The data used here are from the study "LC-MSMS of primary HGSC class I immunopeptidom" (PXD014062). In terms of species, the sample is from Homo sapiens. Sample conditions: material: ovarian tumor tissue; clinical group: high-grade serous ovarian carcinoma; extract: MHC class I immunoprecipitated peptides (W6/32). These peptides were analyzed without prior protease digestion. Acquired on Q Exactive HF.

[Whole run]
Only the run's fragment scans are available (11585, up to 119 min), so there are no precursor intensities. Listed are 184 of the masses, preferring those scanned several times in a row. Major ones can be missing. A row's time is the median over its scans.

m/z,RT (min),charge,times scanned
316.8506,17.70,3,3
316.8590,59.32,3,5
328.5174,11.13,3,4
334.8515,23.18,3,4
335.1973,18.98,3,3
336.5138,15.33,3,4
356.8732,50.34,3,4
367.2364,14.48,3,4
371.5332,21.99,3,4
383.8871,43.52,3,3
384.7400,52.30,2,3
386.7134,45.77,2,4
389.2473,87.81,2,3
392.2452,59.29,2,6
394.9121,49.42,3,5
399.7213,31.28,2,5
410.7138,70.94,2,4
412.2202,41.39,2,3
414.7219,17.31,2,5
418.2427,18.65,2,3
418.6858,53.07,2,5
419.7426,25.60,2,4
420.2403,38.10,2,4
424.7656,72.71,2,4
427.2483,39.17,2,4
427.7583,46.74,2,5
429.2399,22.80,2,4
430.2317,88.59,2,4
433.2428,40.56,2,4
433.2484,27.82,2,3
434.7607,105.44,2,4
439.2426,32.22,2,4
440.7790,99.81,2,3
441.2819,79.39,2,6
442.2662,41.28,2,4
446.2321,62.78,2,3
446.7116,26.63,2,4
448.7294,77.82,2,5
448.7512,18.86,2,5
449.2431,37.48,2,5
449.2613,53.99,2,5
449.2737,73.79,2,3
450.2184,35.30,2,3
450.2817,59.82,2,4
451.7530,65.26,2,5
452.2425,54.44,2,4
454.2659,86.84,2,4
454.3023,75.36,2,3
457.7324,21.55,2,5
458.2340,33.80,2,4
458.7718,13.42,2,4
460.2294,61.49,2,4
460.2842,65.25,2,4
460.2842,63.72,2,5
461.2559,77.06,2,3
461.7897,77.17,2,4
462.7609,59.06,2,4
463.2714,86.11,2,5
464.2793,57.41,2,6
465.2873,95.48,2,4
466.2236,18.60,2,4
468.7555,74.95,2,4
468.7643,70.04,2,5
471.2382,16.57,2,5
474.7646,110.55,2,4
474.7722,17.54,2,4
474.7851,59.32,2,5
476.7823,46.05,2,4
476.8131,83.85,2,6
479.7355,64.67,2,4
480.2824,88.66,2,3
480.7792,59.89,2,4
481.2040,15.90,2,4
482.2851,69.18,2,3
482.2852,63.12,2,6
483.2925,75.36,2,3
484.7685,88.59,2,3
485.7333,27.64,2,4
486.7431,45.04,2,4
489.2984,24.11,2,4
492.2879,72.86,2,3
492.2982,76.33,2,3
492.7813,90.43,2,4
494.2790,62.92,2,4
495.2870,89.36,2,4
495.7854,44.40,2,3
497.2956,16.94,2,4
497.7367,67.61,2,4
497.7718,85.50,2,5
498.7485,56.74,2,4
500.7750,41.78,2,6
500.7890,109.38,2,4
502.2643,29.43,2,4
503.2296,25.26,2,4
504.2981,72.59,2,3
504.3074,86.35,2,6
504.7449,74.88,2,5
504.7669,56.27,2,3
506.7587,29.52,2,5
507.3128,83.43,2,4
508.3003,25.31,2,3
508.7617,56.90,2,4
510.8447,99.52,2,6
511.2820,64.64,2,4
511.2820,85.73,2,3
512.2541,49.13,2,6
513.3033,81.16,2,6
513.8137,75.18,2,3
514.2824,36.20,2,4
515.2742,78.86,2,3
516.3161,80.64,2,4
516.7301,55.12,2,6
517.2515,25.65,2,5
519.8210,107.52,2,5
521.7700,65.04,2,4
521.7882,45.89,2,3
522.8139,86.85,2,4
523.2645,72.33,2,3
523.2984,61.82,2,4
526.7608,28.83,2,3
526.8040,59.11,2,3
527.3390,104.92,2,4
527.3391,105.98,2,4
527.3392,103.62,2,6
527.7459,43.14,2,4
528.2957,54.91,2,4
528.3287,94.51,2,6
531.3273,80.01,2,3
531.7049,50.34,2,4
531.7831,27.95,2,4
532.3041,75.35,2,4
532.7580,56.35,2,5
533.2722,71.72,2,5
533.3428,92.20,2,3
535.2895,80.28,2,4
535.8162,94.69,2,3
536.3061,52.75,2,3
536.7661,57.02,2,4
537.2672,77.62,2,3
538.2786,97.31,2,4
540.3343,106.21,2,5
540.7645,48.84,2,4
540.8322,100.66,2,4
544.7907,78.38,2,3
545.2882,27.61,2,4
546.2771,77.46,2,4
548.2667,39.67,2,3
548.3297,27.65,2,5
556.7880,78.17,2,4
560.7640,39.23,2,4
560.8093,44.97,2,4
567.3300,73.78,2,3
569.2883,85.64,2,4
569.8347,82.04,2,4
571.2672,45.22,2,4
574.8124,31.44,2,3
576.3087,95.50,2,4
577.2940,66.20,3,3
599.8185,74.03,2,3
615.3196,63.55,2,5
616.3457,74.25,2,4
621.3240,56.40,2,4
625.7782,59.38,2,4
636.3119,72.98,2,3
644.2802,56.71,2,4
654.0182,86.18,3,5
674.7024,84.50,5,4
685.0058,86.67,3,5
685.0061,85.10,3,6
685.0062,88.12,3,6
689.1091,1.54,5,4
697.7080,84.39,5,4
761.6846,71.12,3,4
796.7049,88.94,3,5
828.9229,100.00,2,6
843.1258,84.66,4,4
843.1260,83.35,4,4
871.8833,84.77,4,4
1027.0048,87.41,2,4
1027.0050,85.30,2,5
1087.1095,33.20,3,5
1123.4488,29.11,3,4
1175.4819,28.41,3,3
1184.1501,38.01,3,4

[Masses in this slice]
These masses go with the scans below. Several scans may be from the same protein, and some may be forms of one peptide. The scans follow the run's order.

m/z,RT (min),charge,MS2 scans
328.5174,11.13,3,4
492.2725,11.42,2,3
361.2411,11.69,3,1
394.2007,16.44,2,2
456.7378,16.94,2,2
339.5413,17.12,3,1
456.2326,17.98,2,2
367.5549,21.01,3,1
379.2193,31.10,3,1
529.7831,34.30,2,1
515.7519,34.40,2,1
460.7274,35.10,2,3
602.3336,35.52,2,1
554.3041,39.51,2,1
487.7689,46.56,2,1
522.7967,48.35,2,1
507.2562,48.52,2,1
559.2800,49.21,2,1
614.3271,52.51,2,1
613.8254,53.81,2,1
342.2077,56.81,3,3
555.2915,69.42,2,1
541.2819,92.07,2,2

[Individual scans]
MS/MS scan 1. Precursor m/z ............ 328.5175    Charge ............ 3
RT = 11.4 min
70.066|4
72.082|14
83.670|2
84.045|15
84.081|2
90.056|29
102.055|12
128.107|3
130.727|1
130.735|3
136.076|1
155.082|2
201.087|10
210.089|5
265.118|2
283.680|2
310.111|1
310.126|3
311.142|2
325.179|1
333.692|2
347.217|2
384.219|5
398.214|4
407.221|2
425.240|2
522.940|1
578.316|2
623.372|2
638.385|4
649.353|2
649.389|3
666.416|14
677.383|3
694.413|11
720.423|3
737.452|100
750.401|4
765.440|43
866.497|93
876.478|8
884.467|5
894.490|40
What it could be: {"VPRGRGAAEA": "99%"}
From: TYRO protein tyrosine kinase-binding protein (TYROBP, O43914)
Marked peaks: P immonium at 70.066, V immonium at 72.082, E-H2O immonium at 84.045, y_1 at 90.056, E immonium at 102.055, y_2-H2O at 201.087, b_5 2+ at 283.680, b_6 at 623.372, a_7 at 666.416, b_7-NH3 at 677.383, b_7 at 694.413, a_8 at 737.452, b_8 at 765.440, a_9 at 866.497, b_9-H2O at 876.478, y_9 at 884.467, b_9 at 894.490

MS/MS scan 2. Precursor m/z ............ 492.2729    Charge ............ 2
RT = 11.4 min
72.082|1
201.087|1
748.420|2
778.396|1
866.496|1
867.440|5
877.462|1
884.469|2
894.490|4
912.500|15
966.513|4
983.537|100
What it could be: {"VPRGRGAAEA": "60%", "other": "40%"}
From: TYRO protein tyrosine kinase-binding protein (TYROBP, O43914), if the peptide is right
Marked peaks: V immonium at 72.082, y_2-H2O at 201.087, b_8-NH3 at 748.420, a_9 at 866.496, y_9-NH3 at 867.440, b_9-NH3 at 877.462, y_9 at 884.469, b_9 at 894.490, precursor at 983.537

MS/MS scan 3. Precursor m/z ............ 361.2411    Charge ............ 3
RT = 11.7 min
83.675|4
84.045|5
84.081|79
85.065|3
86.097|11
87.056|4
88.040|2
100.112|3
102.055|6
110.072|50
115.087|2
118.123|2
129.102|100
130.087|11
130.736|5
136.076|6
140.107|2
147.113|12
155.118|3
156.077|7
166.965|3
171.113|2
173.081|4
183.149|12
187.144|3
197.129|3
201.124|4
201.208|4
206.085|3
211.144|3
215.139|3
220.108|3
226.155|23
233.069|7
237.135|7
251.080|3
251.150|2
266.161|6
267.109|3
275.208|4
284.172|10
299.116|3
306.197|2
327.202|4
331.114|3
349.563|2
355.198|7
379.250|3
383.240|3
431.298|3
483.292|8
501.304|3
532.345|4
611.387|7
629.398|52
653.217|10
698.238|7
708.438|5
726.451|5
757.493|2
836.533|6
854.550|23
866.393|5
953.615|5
What it could be: {"KVPKPTGVKK": "99%"}
From: Serine/threonine-protein kinase MRCK beta (CDC42BPB, Q9Y5S2)
Marked peaks: K-NH3 immonium at 84.081, y_1-H2O at 129.102, y_1-NH3 at 130.087, y_1 at 147.113, b_2-NH3 at 211.144, y_2 at 275.208, y_6-H2O 2+ at 306.197, KPT internal at 327.202, PTGV internal at 355.198, y_7 2+ at 379.250, y_4 at 431.298, PTGVK internal at 483.292, y_5 at 532.345, y_6-H2O at 611.387, y_6 at 629.398, b_7 at 708.438, y_7 at 757.493, y_8-H2O at 836.533, y_8 at 854.550, y_9 at 953.615

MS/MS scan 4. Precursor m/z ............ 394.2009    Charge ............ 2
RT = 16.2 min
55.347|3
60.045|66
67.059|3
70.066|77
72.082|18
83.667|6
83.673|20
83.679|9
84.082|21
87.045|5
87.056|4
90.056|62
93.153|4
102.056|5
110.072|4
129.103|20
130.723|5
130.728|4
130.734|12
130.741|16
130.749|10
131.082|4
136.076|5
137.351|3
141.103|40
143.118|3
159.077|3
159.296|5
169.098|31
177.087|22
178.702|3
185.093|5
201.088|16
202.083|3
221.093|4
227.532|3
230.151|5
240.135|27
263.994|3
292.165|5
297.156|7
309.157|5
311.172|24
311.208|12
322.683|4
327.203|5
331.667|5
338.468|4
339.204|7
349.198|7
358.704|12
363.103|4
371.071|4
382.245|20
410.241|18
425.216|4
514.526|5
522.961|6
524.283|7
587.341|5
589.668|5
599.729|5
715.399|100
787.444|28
What it could be: {"APAAVNSSA": "99%"}
From: Poly [ADP-ribose] polymerase 1 (PARP1, P09874)
Marked peaks: S immonium at 60.045, P immonium at 70.066, V immonium at 72.082, N immonium at 87.056, y_1 at 90.056, a_2 at 141.103, y_2-H2O at 159.077, b_2 at 169.098, y_2 at 177.087, b_3 at 240.135, b_4 at 311.172, PAAV internal at 339.204, a_5 at 382.245, b_5 at 410.241, b_6 at 524.283

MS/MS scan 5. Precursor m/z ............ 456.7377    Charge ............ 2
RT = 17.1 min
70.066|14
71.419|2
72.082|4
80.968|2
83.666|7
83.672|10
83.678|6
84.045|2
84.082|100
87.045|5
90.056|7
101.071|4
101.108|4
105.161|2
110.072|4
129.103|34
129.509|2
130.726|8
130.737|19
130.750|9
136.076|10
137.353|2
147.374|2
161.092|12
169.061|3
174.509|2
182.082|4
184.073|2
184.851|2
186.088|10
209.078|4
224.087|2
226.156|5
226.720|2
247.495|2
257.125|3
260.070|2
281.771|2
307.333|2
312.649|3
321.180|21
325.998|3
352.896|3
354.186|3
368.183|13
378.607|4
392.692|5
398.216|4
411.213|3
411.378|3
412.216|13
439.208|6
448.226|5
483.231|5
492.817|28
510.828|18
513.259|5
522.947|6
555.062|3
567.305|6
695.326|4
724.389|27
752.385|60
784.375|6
What it could be: {"KPGFHGQAA": "99%"}
From: Laminin subunit beta-2 (LAMB2, P55268)
Marked peaks: P immonium at 70.066, Q-NH3 immonium at 84.045, K-NH3 immonium at 84.082, y_1 at 90.056, Q immonium at 101.071, a_1 at 101.108, H immonium at 110.072, y_2 at 161.092, b_2 at 226.156, GQA internal at 257.125, b_7-NH3 2+ at 368.183, y_8 2+ at 392.692, b_8 2+ at 412.216, PGFH internal at 439.208, precursor-NH3 2+ at 448.226, y_5 at 483.231, b_5 at 567.305, a_7 at 724.389, b_7 at 752.385, y_8 at 784.375

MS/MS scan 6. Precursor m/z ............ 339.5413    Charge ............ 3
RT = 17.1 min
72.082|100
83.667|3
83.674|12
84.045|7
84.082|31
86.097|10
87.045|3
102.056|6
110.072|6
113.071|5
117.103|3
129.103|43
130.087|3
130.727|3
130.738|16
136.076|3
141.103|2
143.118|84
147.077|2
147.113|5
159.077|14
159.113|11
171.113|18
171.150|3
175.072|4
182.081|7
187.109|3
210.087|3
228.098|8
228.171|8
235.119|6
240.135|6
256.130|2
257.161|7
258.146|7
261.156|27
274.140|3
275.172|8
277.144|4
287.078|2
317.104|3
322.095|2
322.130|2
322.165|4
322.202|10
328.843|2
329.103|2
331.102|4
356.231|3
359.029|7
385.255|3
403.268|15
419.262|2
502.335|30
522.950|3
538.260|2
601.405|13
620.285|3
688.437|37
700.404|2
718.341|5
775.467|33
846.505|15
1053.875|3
What it could be: {"AVASSVVKQK": "99%"}
From: Histone deacetylase 7 (HDAC7, Q8WUI4)
Marked peaks: V immonium at 72.082, Q-NH3 immonium at 84.045, K-NH3 immonium at 84.082, y_1-H2O at 129.103, y_1-NH3 at 130.087, a_2 at 143.118, SS-CO internal at 147.077, y_1 at 147.113, AS internal at 159.077, SV-CO internal at 159.113, b_2 at 171.113, SS internal at 175.072, SV internal at 187.109, VK internal at 228.171, SSV-H2O internal at 256.130, y_2-H2O at 257.161, y_2-NH3 at 258.146, SSV internal at 274.140, y_2 at 275.172, VKQ internal at 356.231, y_3-H2O at 385.255, y_3 at 403.268, y_4 at 502.335, y_5 at 601.405, y_6 at 688.437, y_7 at 775.467, y_8 at 846.505

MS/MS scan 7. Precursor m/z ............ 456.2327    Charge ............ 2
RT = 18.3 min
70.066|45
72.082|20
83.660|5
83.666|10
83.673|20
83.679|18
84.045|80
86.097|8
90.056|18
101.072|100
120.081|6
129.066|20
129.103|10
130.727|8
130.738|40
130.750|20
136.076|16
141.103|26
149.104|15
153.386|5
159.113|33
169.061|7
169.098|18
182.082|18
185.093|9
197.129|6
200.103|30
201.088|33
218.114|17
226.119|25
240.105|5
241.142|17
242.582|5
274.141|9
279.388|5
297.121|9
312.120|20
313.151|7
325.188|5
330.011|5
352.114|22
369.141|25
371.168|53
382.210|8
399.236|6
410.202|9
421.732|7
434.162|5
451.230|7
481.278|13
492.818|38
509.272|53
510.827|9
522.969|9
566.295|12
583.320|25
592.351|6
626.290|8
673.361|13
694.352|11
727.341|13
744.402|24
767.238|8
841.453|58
What it could be: {"SPQPVGQQA": "99%"}
From: YTH domain-containing family protein 2 (YTHDF2, Q9Y5A9)
Marked peaks: P immonium at 70.066, V immonium at 72.082, Q-NH3 immonium at 84.045, y_1 at 90.056, Q immonium at 101.072, b_2 at 185.093, y_2-H2O at 200.103, y_2-NH3 at 201.088, y_2 at 218.114, b_3 at 313.151, a_4 at 382.210, b_4 at 410.202, a_5 at 481.278, b_5 at 509.272, b_6 at 566.295, b_7 at 694.352

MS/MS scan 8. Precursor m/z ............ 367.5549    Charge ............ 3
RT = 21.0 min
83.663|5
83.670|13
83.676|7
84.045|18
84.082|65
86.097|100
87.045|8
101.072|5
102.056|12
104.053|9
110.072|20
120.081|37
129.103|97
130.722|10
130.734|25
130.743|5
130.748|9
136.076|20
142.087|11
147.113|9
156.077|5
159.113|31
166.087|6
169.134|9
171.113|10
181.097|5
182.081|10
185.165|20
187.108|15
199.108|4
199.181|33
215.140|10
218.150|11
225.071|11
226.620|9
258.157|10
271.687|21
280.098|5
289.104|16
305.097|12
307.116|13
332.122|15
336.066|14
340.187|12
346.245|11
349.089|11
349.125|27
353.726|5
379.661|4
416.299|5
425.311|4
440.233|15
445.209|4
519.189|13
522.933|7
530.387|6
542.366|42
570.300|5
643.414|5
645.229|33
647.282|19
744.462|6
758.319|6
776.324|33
What it could be: {"KMPTTPVKAK": "90%"}
From: TBC1 domain family member 22A (TBC1D22A, Q8WUA7)
Marked peaks: K-NH3 immonium at 84.082, M immonium at 104.053, y_1-H2O at 129.103, y_1 at 147.113, y_2 at 218.150, y_5 2+ at 271.687, y_3 at 346.245, b_4-H2O at 440.233, y_5 at 542.366, y_6 at 643.414, y_7 at 744.462

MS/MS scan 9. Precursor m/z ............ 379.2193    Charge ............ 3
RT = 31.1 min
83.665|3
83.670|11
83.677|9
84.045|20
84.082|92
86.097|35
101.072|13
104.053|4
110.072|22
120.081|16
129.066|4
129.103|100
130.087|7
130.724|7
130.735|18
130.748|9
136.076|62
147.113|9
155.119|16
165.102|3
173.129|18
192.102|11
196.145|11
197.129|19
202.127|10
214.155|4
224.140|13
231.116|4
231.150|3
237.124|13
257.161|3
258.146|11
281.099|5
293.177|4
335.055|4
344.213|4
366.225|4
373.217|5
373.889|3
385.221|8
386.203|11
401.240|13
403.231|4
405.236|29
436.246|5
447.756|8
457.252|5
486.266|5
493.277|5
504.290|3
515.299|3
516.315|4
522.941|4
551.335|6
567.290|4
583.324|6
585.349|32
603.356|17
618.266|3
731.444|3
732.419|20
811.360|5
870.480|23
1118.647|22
What it could be: {"QLYKSLQQK": "99%"}
From: Apolipoprotein L6 (APOL6, Q9BWW8)
Marked peaks: Q-NH3 immonium at 84.045, K-NH3 immonium at 84.082, L/I immonium at 86.097, a_1 at 101.072, y_1-H2O at 129.103, y_1-NH3 at 130.087, Y immonium at 136.076, y_1 at 147.113, a_2 at 214.155, b_2-H2O at 224.140, y_2-H2O at 257.161, y_2-NH3 at 258.146, y_6 2+ at 366.225, precursor-H2O 3+ at 373.217, y_3-H2O at 385.221, y_3-NH3 at 386.203, y_3 at 403.231, y_7 2+ at 447.756, b_8-H2O 2+ at 486.266, b_4-H2O at 515.299, y_4 at 516.315, y_6 at 731.444

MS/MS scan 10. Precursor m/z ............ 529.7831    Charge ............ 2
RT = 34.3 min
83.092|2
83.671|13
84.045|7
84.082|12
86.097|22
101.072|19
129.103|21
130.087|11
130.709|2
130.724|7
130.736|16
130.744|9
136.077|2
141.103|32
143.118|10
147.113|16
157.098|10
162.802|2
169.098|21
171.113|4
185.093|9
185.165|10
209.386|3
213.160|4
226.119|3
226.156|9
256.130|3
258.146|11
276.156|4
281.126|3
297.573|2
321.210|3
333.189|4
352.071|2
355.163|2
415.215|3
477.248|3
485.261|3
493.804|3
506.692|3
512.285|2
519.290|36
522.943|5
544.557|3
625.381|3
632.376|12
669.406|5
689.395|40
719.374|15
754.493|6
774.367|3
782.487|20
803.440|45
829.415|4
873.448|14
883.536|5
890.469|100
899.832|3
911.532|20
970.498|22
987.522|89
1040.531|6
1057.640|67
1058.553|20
What it could be: {"APSNGLSVRSA": "99%"}
From: Cyclic AMP-dependent transcription factor ATF-7 (ATF7, P17544)
Marked peaks: L/I immonium at 86.097, a_2 at 141.103, GL-CO internal at 143.118, PS-CO internal at 157.098, b_2 at 169.098, GL internal at 171.113, PS internal at 185.093, b_3 at 256.130, GLS internal at 258.146, y_3 at 333.189, b_10 2+ at 485.261, y_5 at 519.290, y_6 at 632.376, y_7 at 689.395, y_8 at 803.440, y_9-NH3 at 873.448, y_9 at 890.469, y_10-NH3 at 970.498, y_10 at 987.522

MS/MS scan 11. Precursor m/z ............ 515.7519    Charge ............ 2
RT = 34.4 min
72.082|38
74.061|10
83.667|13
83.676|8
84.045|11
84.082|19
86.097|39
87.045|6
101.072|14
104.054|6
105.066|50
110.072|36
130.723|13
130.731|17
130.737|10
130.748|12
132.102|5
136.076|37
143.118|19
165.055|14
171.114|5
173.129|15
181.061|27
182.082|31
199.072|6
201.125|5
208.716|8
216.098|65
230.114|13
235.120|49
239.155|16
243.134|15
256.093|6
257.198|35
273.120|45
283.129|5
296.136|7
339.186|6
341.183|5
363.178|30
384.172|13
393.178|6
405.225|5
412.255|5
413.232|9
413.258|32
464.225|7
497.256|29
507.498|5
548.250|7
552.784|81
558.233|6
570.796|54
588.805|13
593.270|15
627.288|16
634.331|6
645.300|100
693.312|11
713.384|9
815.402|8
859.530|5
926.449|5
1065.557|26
What it could be: {"SQGIPHQTY": "99%"}
From: R3H domain-containing protein 1 (R3HDM1, Q15032)
Marked peaks: T immonium at 74.061, Q-NH3 immonium at 84.045, L/I immonium at 86.097, Q immonium at 101.072, H immonium at 110.072, Y immonium at 136.076, y_1 at 182.082, b_2-NH3 at 199.072, b_2 at 216.098, b_3-NH3 at 256.093, b_3 at 273.120, y_2 at 283.129, PHQ internal at 363.178, y_3-H2O at 393.178, GIPH internal at 405.225, PHQT internal at 464.225, y_4 at 548.250, y_5-H2O at 627.288, y_5 at 645.300, y_7 at 815.402

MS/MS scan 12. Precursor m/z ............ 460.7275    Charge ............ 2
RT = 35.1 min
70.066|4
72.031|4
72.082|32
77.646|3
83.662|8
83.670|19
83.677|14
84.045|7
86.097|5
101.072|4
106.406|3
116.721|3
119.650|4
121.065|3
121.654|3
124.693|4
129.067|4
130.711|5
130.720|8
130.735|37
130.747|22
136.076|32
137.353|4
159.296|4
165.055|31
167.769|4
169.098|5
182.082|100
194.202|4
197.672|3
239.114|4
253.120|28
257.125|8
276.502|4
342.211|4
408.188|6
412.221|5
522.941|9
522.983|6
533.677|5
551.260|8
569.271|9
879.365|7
What it could be: {"QQPASGVAY": "99%"}
From: Zinc finger RNA-binding protein (ZFR, Q96KR1)
Marked peaks: P immonium at 70.066, V immonium at 72.082, Q-NH3 immonium at 84.045, a_1 at 101.072, Y immonium at 136.076, PA internal at 169.098, y_1 at 182.082, b_2-H2O at 239.114, y_2 at 253.120, b_2 at 257.125, b_4-NH3 at 408.188, PASGV internal at 412.221, b_6-H2O at 551.260, b_6 at 569.271

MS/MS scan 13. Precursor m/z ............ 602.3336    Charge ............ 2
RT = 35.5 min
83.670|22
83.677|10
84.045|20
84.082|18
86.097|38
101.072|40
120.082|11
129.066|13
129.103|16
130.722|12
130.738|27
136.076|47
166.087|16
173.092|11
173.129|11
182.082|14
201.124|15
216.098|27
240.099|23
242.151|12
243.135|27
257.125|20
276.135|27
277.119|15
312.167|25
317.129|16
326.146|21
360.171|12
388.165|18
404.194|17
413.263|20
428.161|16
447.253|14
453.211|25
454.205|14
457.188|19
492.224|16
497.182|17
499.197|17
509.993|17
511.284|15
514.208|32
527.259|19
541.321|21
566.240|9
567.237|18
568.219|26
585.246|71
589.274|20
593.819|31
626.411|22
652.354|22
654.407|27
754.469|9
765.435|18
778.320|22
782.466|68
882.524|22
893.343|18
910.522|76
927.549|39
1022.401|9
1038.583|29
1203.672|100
What it could be: {"RQKQLQQQF": "99%"}
From: DNA repair protein RAD52 homolog (RAD52, P43351)
Marked peaks: Q-NH3 immonium at 84.045, K-NH3 immonium at 84.082, L/I immonium at 86.097, Q immonium at 101.072, F immonium at 120.082, y_1 at 166.087, y_2-H2O at 276.135, y_2-NH3 at 277.119, y_3-H2O at 404.194, b_3 at 413.263, b_7-NH3 2+ at 447.253, b_8-NH3 2+ at 511.284, b_4 at 541.321, precursor-NH3 2+ at 593.819, a_5 at 626.411, b_5 at 654.407, a_6 at 754.469, b_6-NH3 at 765.435, b_6 at 782.466, a_7 at 882.524, b_7 at 910.522, b_8 at 1038.583

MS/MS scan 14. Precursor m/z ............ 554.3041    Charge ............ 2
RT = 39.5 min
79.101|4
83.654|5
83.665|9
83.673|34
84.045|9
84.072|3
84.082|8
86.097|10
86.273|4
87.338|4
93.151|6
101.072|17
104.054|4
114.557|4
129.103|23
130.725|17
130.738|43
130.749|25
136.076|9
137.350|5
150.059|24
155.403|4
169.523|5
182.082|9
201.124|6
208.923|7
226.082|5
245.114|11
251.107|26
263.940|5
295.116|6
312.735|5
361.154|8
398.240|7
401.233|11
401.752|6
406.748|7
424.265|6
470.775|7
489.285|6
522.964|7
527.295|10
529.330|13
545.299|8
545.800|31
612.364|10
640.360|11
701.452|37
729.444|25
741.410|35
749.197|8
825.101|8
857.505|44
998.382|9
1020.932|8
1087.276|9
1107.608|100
What it could be: {"RLMKTVQTM": "99%"}
From: Regulator of G-protein signaling 3 (RGS3, P49796)
Marked peaks: Q-NH3 immonium at 84.045, K-NH3 immonium at 84.082, L/I immonium at 86.097, Q immonium at 101.072, M immonium at 104.054, y_1 at 150.059, y_2 at 251.107, y_3-H2O at 361.154, b_3 at 401.233, b_8-H2O 2+ at 470.775, b_4 at 529.330, precursor-H2O 2+ at 545.299, b_5-H2O at 612.364, a_6 at 701.452, b_6 at 729.444, b_7 at 857.505, precursor at 1107.608

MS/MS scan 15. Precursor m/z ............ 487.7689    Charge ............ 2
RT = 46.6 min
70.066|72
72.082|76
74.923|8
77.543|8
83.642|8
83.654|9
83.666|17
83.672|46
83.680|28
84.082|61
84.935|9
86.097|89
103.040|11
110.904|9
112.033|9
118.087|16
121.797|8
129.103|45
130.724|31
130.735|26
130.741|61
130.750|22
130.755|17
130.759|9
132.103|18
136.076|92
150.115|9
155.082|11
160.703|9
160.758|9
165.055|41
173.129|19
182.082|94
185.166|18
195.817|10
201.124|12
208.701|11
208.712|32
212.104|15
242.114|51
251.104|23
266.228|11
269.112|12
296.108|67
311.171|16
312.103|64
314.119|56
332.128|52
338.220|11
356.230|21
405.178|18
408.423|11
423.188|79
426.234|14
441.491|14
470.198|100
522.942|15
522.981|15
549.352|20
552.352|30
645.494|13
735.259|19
What it could be: {"KLNPVPGSY": "99%"}
From: Rhomboid domain-containing protein 2 (RHBDD2, Q6NTF9)
Marked peaks: P immonium at 70.066, V immonium at 72.082, K-NH3 immonium at 84.082, L/I immonium at 86.097, Y immonium at 136.076, y_1 at 182.082, PGS internal at 242.114, y_2-H2O at 251.104, y_2 at 269.112, NPV internal at 311.171, b_3-H2O at 338.220, b_3 at 356.230, y_4-H2O at 405.178, y_4 at 423.188, b_5 at 552.352

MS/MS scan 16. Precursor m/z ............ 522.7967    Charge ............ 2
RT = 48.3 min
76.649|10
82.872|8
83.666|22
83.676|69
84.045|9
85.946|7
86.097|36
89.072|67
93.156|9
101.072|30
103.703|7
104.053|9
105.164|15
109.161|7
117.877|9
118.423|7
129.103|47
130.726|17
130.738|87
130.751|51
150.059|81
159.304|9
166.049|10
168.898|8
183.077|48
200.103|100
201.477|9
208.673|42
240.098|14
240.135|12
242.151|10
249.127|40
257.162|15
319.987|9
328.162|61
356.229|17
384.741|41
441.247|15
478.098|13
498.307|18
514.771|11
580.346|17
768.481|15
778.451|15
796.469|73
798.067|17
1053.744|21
What it could be: {"AQQIQKVVM": "99%"}
From: Eukaryotic initiation factor 4A-I (EIF4A1, P60842)
Marked peaks: Q-NH3 immonium at 84.045, L/I immonium at 86.097, Q immonium at 101.072, M immonium at 104.053, y_1 at 150.059, b_2-NH3 at 183.077, b_2 at 200.103, y_2 at 249.127, b_3 at 328.162, QKV internal at 356.229, b_4 at 441.247, QIQK internal at 498.307, b_7 at 796.469

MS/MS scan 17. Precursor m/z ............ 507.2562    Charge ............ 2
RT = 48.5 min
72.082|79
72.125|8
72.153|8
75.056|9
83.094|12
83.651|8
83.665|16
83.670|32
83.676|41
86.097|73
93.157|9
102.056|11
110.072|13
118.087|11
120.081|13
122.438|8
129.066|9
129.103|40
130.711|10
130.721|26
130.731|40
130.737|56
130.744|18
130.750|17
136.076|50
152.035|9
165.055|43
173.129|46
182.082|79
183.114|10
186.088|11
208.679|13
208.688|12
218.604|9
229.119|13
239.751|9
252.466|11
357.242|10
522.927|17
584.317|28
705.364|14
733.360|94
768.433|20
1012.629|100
What it could be: no confident match

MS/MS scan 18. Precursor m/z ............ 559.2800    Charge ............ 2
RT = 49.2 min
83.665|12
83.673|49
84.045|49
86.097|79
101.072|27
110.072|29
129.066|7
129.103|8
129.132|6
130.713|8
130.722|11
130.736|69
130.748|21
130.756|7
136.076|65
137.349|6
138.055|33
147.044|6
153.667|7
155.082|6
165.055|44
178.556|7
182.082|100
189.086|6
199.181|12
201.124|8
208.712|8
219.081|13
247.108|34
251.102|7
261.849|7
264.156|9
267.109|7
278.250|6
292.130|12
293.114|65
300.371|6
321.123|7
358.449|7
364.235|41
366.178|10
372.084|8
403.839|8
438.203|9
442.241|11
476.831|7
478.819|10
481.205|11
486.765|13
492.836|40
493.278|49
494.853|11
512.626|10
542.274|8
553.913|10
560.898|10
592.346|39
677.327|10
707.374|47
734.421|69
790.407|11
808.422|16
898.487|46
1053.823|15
What it could be: {"LLHEVDTQY": "99%"}
From: Cerebellar degeneration-related protein 2 (CDR2, Q01850)
Marked peaks: E-H2O immonium at 84.045, L/I immonium at 86.097, Q immonium at 101.072, H immonium at 110.072, Y immonium at 136.076, y_1 at 182.082, a_2 at 199.181, y_2-H2O at 292.130, y_2-NH3 at 293.114, b_3 at 364.235, HEV internal at 366.178, HEVD internal at 481.205, b_4 at 493.278, b_5 at 592.346, b_6 at 707.374, b_7-H2O at 790.407, b_7 at 808.422

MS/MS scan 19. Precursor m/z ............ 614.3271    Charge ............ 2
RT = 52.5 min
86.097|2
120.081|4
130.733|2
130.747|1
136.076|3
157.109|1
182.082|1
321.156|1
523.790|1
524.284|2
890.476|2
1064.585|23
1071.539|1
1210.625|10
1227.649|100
What it could be: {"RSLQYLERY": "55%", "RQLYLSERY": "30%"}
Marked peaks, taking the likeliest candidate: L/I immonium at 86.097, Y immonium at 136.076, y_1 at 182.082, y_2-NH3 at 321.156, b_8 2+ at 523.790, b_7 at 890.476, y_8 at 1071.539, precursor at 1227.649

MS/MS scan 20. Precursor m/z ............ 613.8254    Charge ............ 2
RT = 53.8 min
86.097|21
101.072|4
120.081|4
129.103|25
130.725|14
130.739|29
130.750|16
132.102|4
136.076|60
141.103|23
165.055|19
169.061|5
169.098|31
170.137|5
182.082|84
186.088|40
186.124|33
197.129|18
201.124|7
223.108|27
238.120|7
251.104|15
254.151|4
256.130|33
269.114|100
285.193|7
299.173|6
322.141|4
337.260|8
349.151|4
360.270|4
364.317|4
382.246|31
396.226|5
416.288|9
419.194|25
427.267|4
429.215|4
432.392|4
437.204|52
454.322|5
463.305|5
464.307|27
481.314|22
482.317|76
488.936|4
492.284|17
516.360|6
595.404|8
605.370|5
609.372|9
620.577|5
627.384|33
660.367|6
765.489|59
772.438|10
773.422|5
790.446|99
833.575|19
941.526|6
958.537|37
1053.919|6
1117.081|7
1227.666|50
What it could be: {"GQIKTVYPASY": "99%"}
From: DNA replication factor Cdt1 (CDT1, Q9H211)
Marked peaks: L/I immonium at 86.097, Q immonium at 101.072, Y immonium at 136.076, PA-CO internal at 141.103, b_2-NH3 at 169.061, PA internal at 169.098, y_1 at 182.082, b_2 at 186.088, TV internal at 201.124, PAS-H2O internal at 238.120, y_2-H2O at 251.104, PAS internal at 256.130, y_2 at 269.114, b_3 at 299.173, y_3-H2O at 322.141, y_4-H2O at 419.194, b_4 at 427.267, y_4 at 437.204, KTVY internal at 492.284, b_6-H2O at 609.372, b_6 at 627.384, b_7-H2O at 772.438, b_7-NH3 at 773.422, b_7 at 790.446, b_9 at 958.537

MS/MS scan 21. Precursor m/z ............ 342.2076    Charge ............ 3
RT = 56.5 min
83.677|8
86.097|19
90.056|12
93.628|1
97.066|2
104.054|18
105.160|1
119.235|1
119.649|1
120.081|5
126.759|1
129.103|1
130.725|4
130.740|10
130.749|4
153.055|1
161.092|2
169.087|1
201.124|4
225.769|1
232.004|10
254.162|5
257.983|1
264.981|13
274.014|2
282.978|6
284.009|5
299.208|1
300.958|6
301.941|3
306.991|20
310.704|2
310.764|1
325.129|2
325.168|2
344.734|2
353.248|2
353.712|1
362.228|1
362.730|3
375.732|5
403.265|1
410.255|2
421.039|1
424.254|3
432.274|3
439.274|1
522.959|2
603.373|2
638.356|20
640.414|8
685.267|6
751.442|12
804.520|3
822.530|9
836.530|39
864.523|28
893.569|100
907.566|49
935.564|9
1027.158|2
What it could be: {"MPRPRLLAA": "99%"}
From: Lactadherin (MFGE8, Q08431)
Marked peaks: L/I immonium at 86.097, y_1 at 90.056, M immonium at 104.054, y_2 at 161.092, PR internal at 254.162, b_7-NH3 2+ at 424.254, b_5 at 638.356, y_6 at 640.414, b_6 at 751.442, a_7 at 836.530, b_7 at 864.523, y_8 at 893.569, a_8 at 907.566, b_8 at 935.564

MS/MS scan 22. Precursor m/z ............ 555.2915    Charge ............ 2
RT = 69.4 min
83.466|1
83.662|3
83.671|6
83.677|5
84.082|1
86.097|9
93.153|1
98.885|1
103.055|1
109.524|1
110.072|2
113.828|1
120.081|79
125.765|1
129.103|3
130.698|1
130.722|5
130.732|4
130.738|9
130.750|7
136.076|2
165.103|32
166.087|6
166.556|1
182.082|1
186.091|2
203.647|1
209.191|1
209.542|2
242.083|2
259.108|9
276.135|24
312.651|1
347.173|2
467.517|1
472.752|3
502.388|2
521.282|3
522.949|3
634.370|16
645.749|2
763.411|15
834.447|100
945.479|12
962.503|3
What it could be: {"FQAELRQAF": "99%"}
From: SNRPN upstream reading frame protein (SNURF, Q9Y675)
Marked peaks: L/I immonium at 86.097, F immonium at 120.081, y_1 at 166.087, b_2-NH3 at 259.108, b_2 at 276.135, b_3 at 347.173, b_8 2+ at 472.752, y_4 at 521.282, y_5 at 634.370, y_6 at 763.411, y_7 at 834.447, y_8-NH3 at 945.479, y_8 at 962.503

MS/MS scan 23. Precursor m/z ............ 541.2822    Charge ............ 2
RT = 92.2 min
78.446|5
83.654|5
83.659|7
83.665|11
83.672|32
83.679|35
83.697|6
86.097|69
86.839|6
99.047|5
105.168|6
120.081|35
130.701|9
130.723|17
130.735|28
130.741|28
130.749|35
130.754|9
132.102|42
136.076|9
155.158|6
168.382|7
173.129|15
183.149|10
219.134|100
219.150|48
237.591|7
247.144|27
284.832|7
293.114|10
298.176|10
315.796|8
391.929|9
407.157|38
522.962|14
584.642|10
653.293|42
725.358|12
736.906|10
What it could be: {"FVYENPISL": "95%"}
From: Rhomboid domain-containing protein 2 (RHBDD2, Q6NTF9)
Marked peaks: L/I immonium at 86.097, F immonium at 120.081, y_1 at 132.102, Y immonium at 136.076, y_2 at 219.134, a_2 at 219.150, b_2 at 247.144, YE internal at 293.114, PIS internal at 298.176, YEN internal at 407.157, b_5 at 653.293

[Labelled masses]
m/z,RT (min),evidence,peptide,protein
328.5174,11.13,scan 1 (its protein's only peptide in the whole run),VPRGRGAAEA,TYROBP (rests on one peptide)
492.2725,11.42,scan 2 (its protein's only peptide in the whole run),VPRGRGAAEA (uncertain),"TYROBP, if the peptide is right (rests on one peptide)"
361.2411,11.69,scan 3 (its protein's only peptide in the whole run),KVPKPTGVKK,CDC42BPB (rests on one peptide)
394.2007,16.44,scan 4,APAAVNSSA,PARP1
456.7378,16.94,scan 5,KPGFHGQAA,LAMB2
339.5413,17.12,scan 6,AVASSVVKQK,HDAC7
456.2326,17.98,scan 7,SPQPVGQQA,YTHDF2
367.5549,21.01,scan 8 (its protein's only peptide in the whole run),KMPTTPVKAK,TBC1D22A (rests on one peptide)
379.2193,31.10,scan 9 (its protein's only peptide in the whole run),QLYKSLQQK,APOL6 (rests on one peptide)
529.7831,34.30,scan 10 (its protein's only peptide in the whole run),APSNGLSVRSA,ATF7 (rests on one peptide)
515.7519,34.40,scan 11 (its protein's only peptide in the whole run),SQGIPHQTY,R3HDM1 (rests on one peptide)
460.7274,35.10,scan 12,QQPASGVAY,ZFR
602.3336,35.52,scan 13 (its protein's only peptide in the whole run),RQKQLQQQF,RAD52 (rests on one peptide)
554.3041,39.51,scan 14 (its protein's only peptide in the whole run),RLMKTVQTM,RGS3 (rests on one peptide)
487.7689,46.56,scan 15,KLNPVPGSY,RHBDD2
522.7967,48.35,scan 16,AQQIQKVVM,EIF4A1
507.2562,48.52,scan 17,not assigned,-
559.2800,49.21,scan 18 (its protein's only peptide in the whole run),LLHEVDTQY,CDR2 (rests on one peptide)
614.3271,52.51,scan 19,RSLQYLERY (uncertain),-
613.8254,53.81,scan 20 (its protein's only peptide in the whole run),GQIKTVYPASY,CDT1 (rests on one peptide)
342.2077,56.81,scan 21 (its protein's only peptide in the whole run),MPRPRLLAA,MFGE8 (rests on one peptide)
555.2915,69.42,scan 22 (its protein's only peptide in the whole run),FQAELRQAF,SNURF (rests on one peptide)
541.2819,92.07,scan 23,FVYENPISL,RHBDD2

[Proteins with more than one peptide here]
- Scans 15 and 23: 2 peptides of Rhomboid domain-containing protein 2 (RHBDD2, Q6NTF9). These scans cover residues 68-76 and 246-254 of its 364 residues.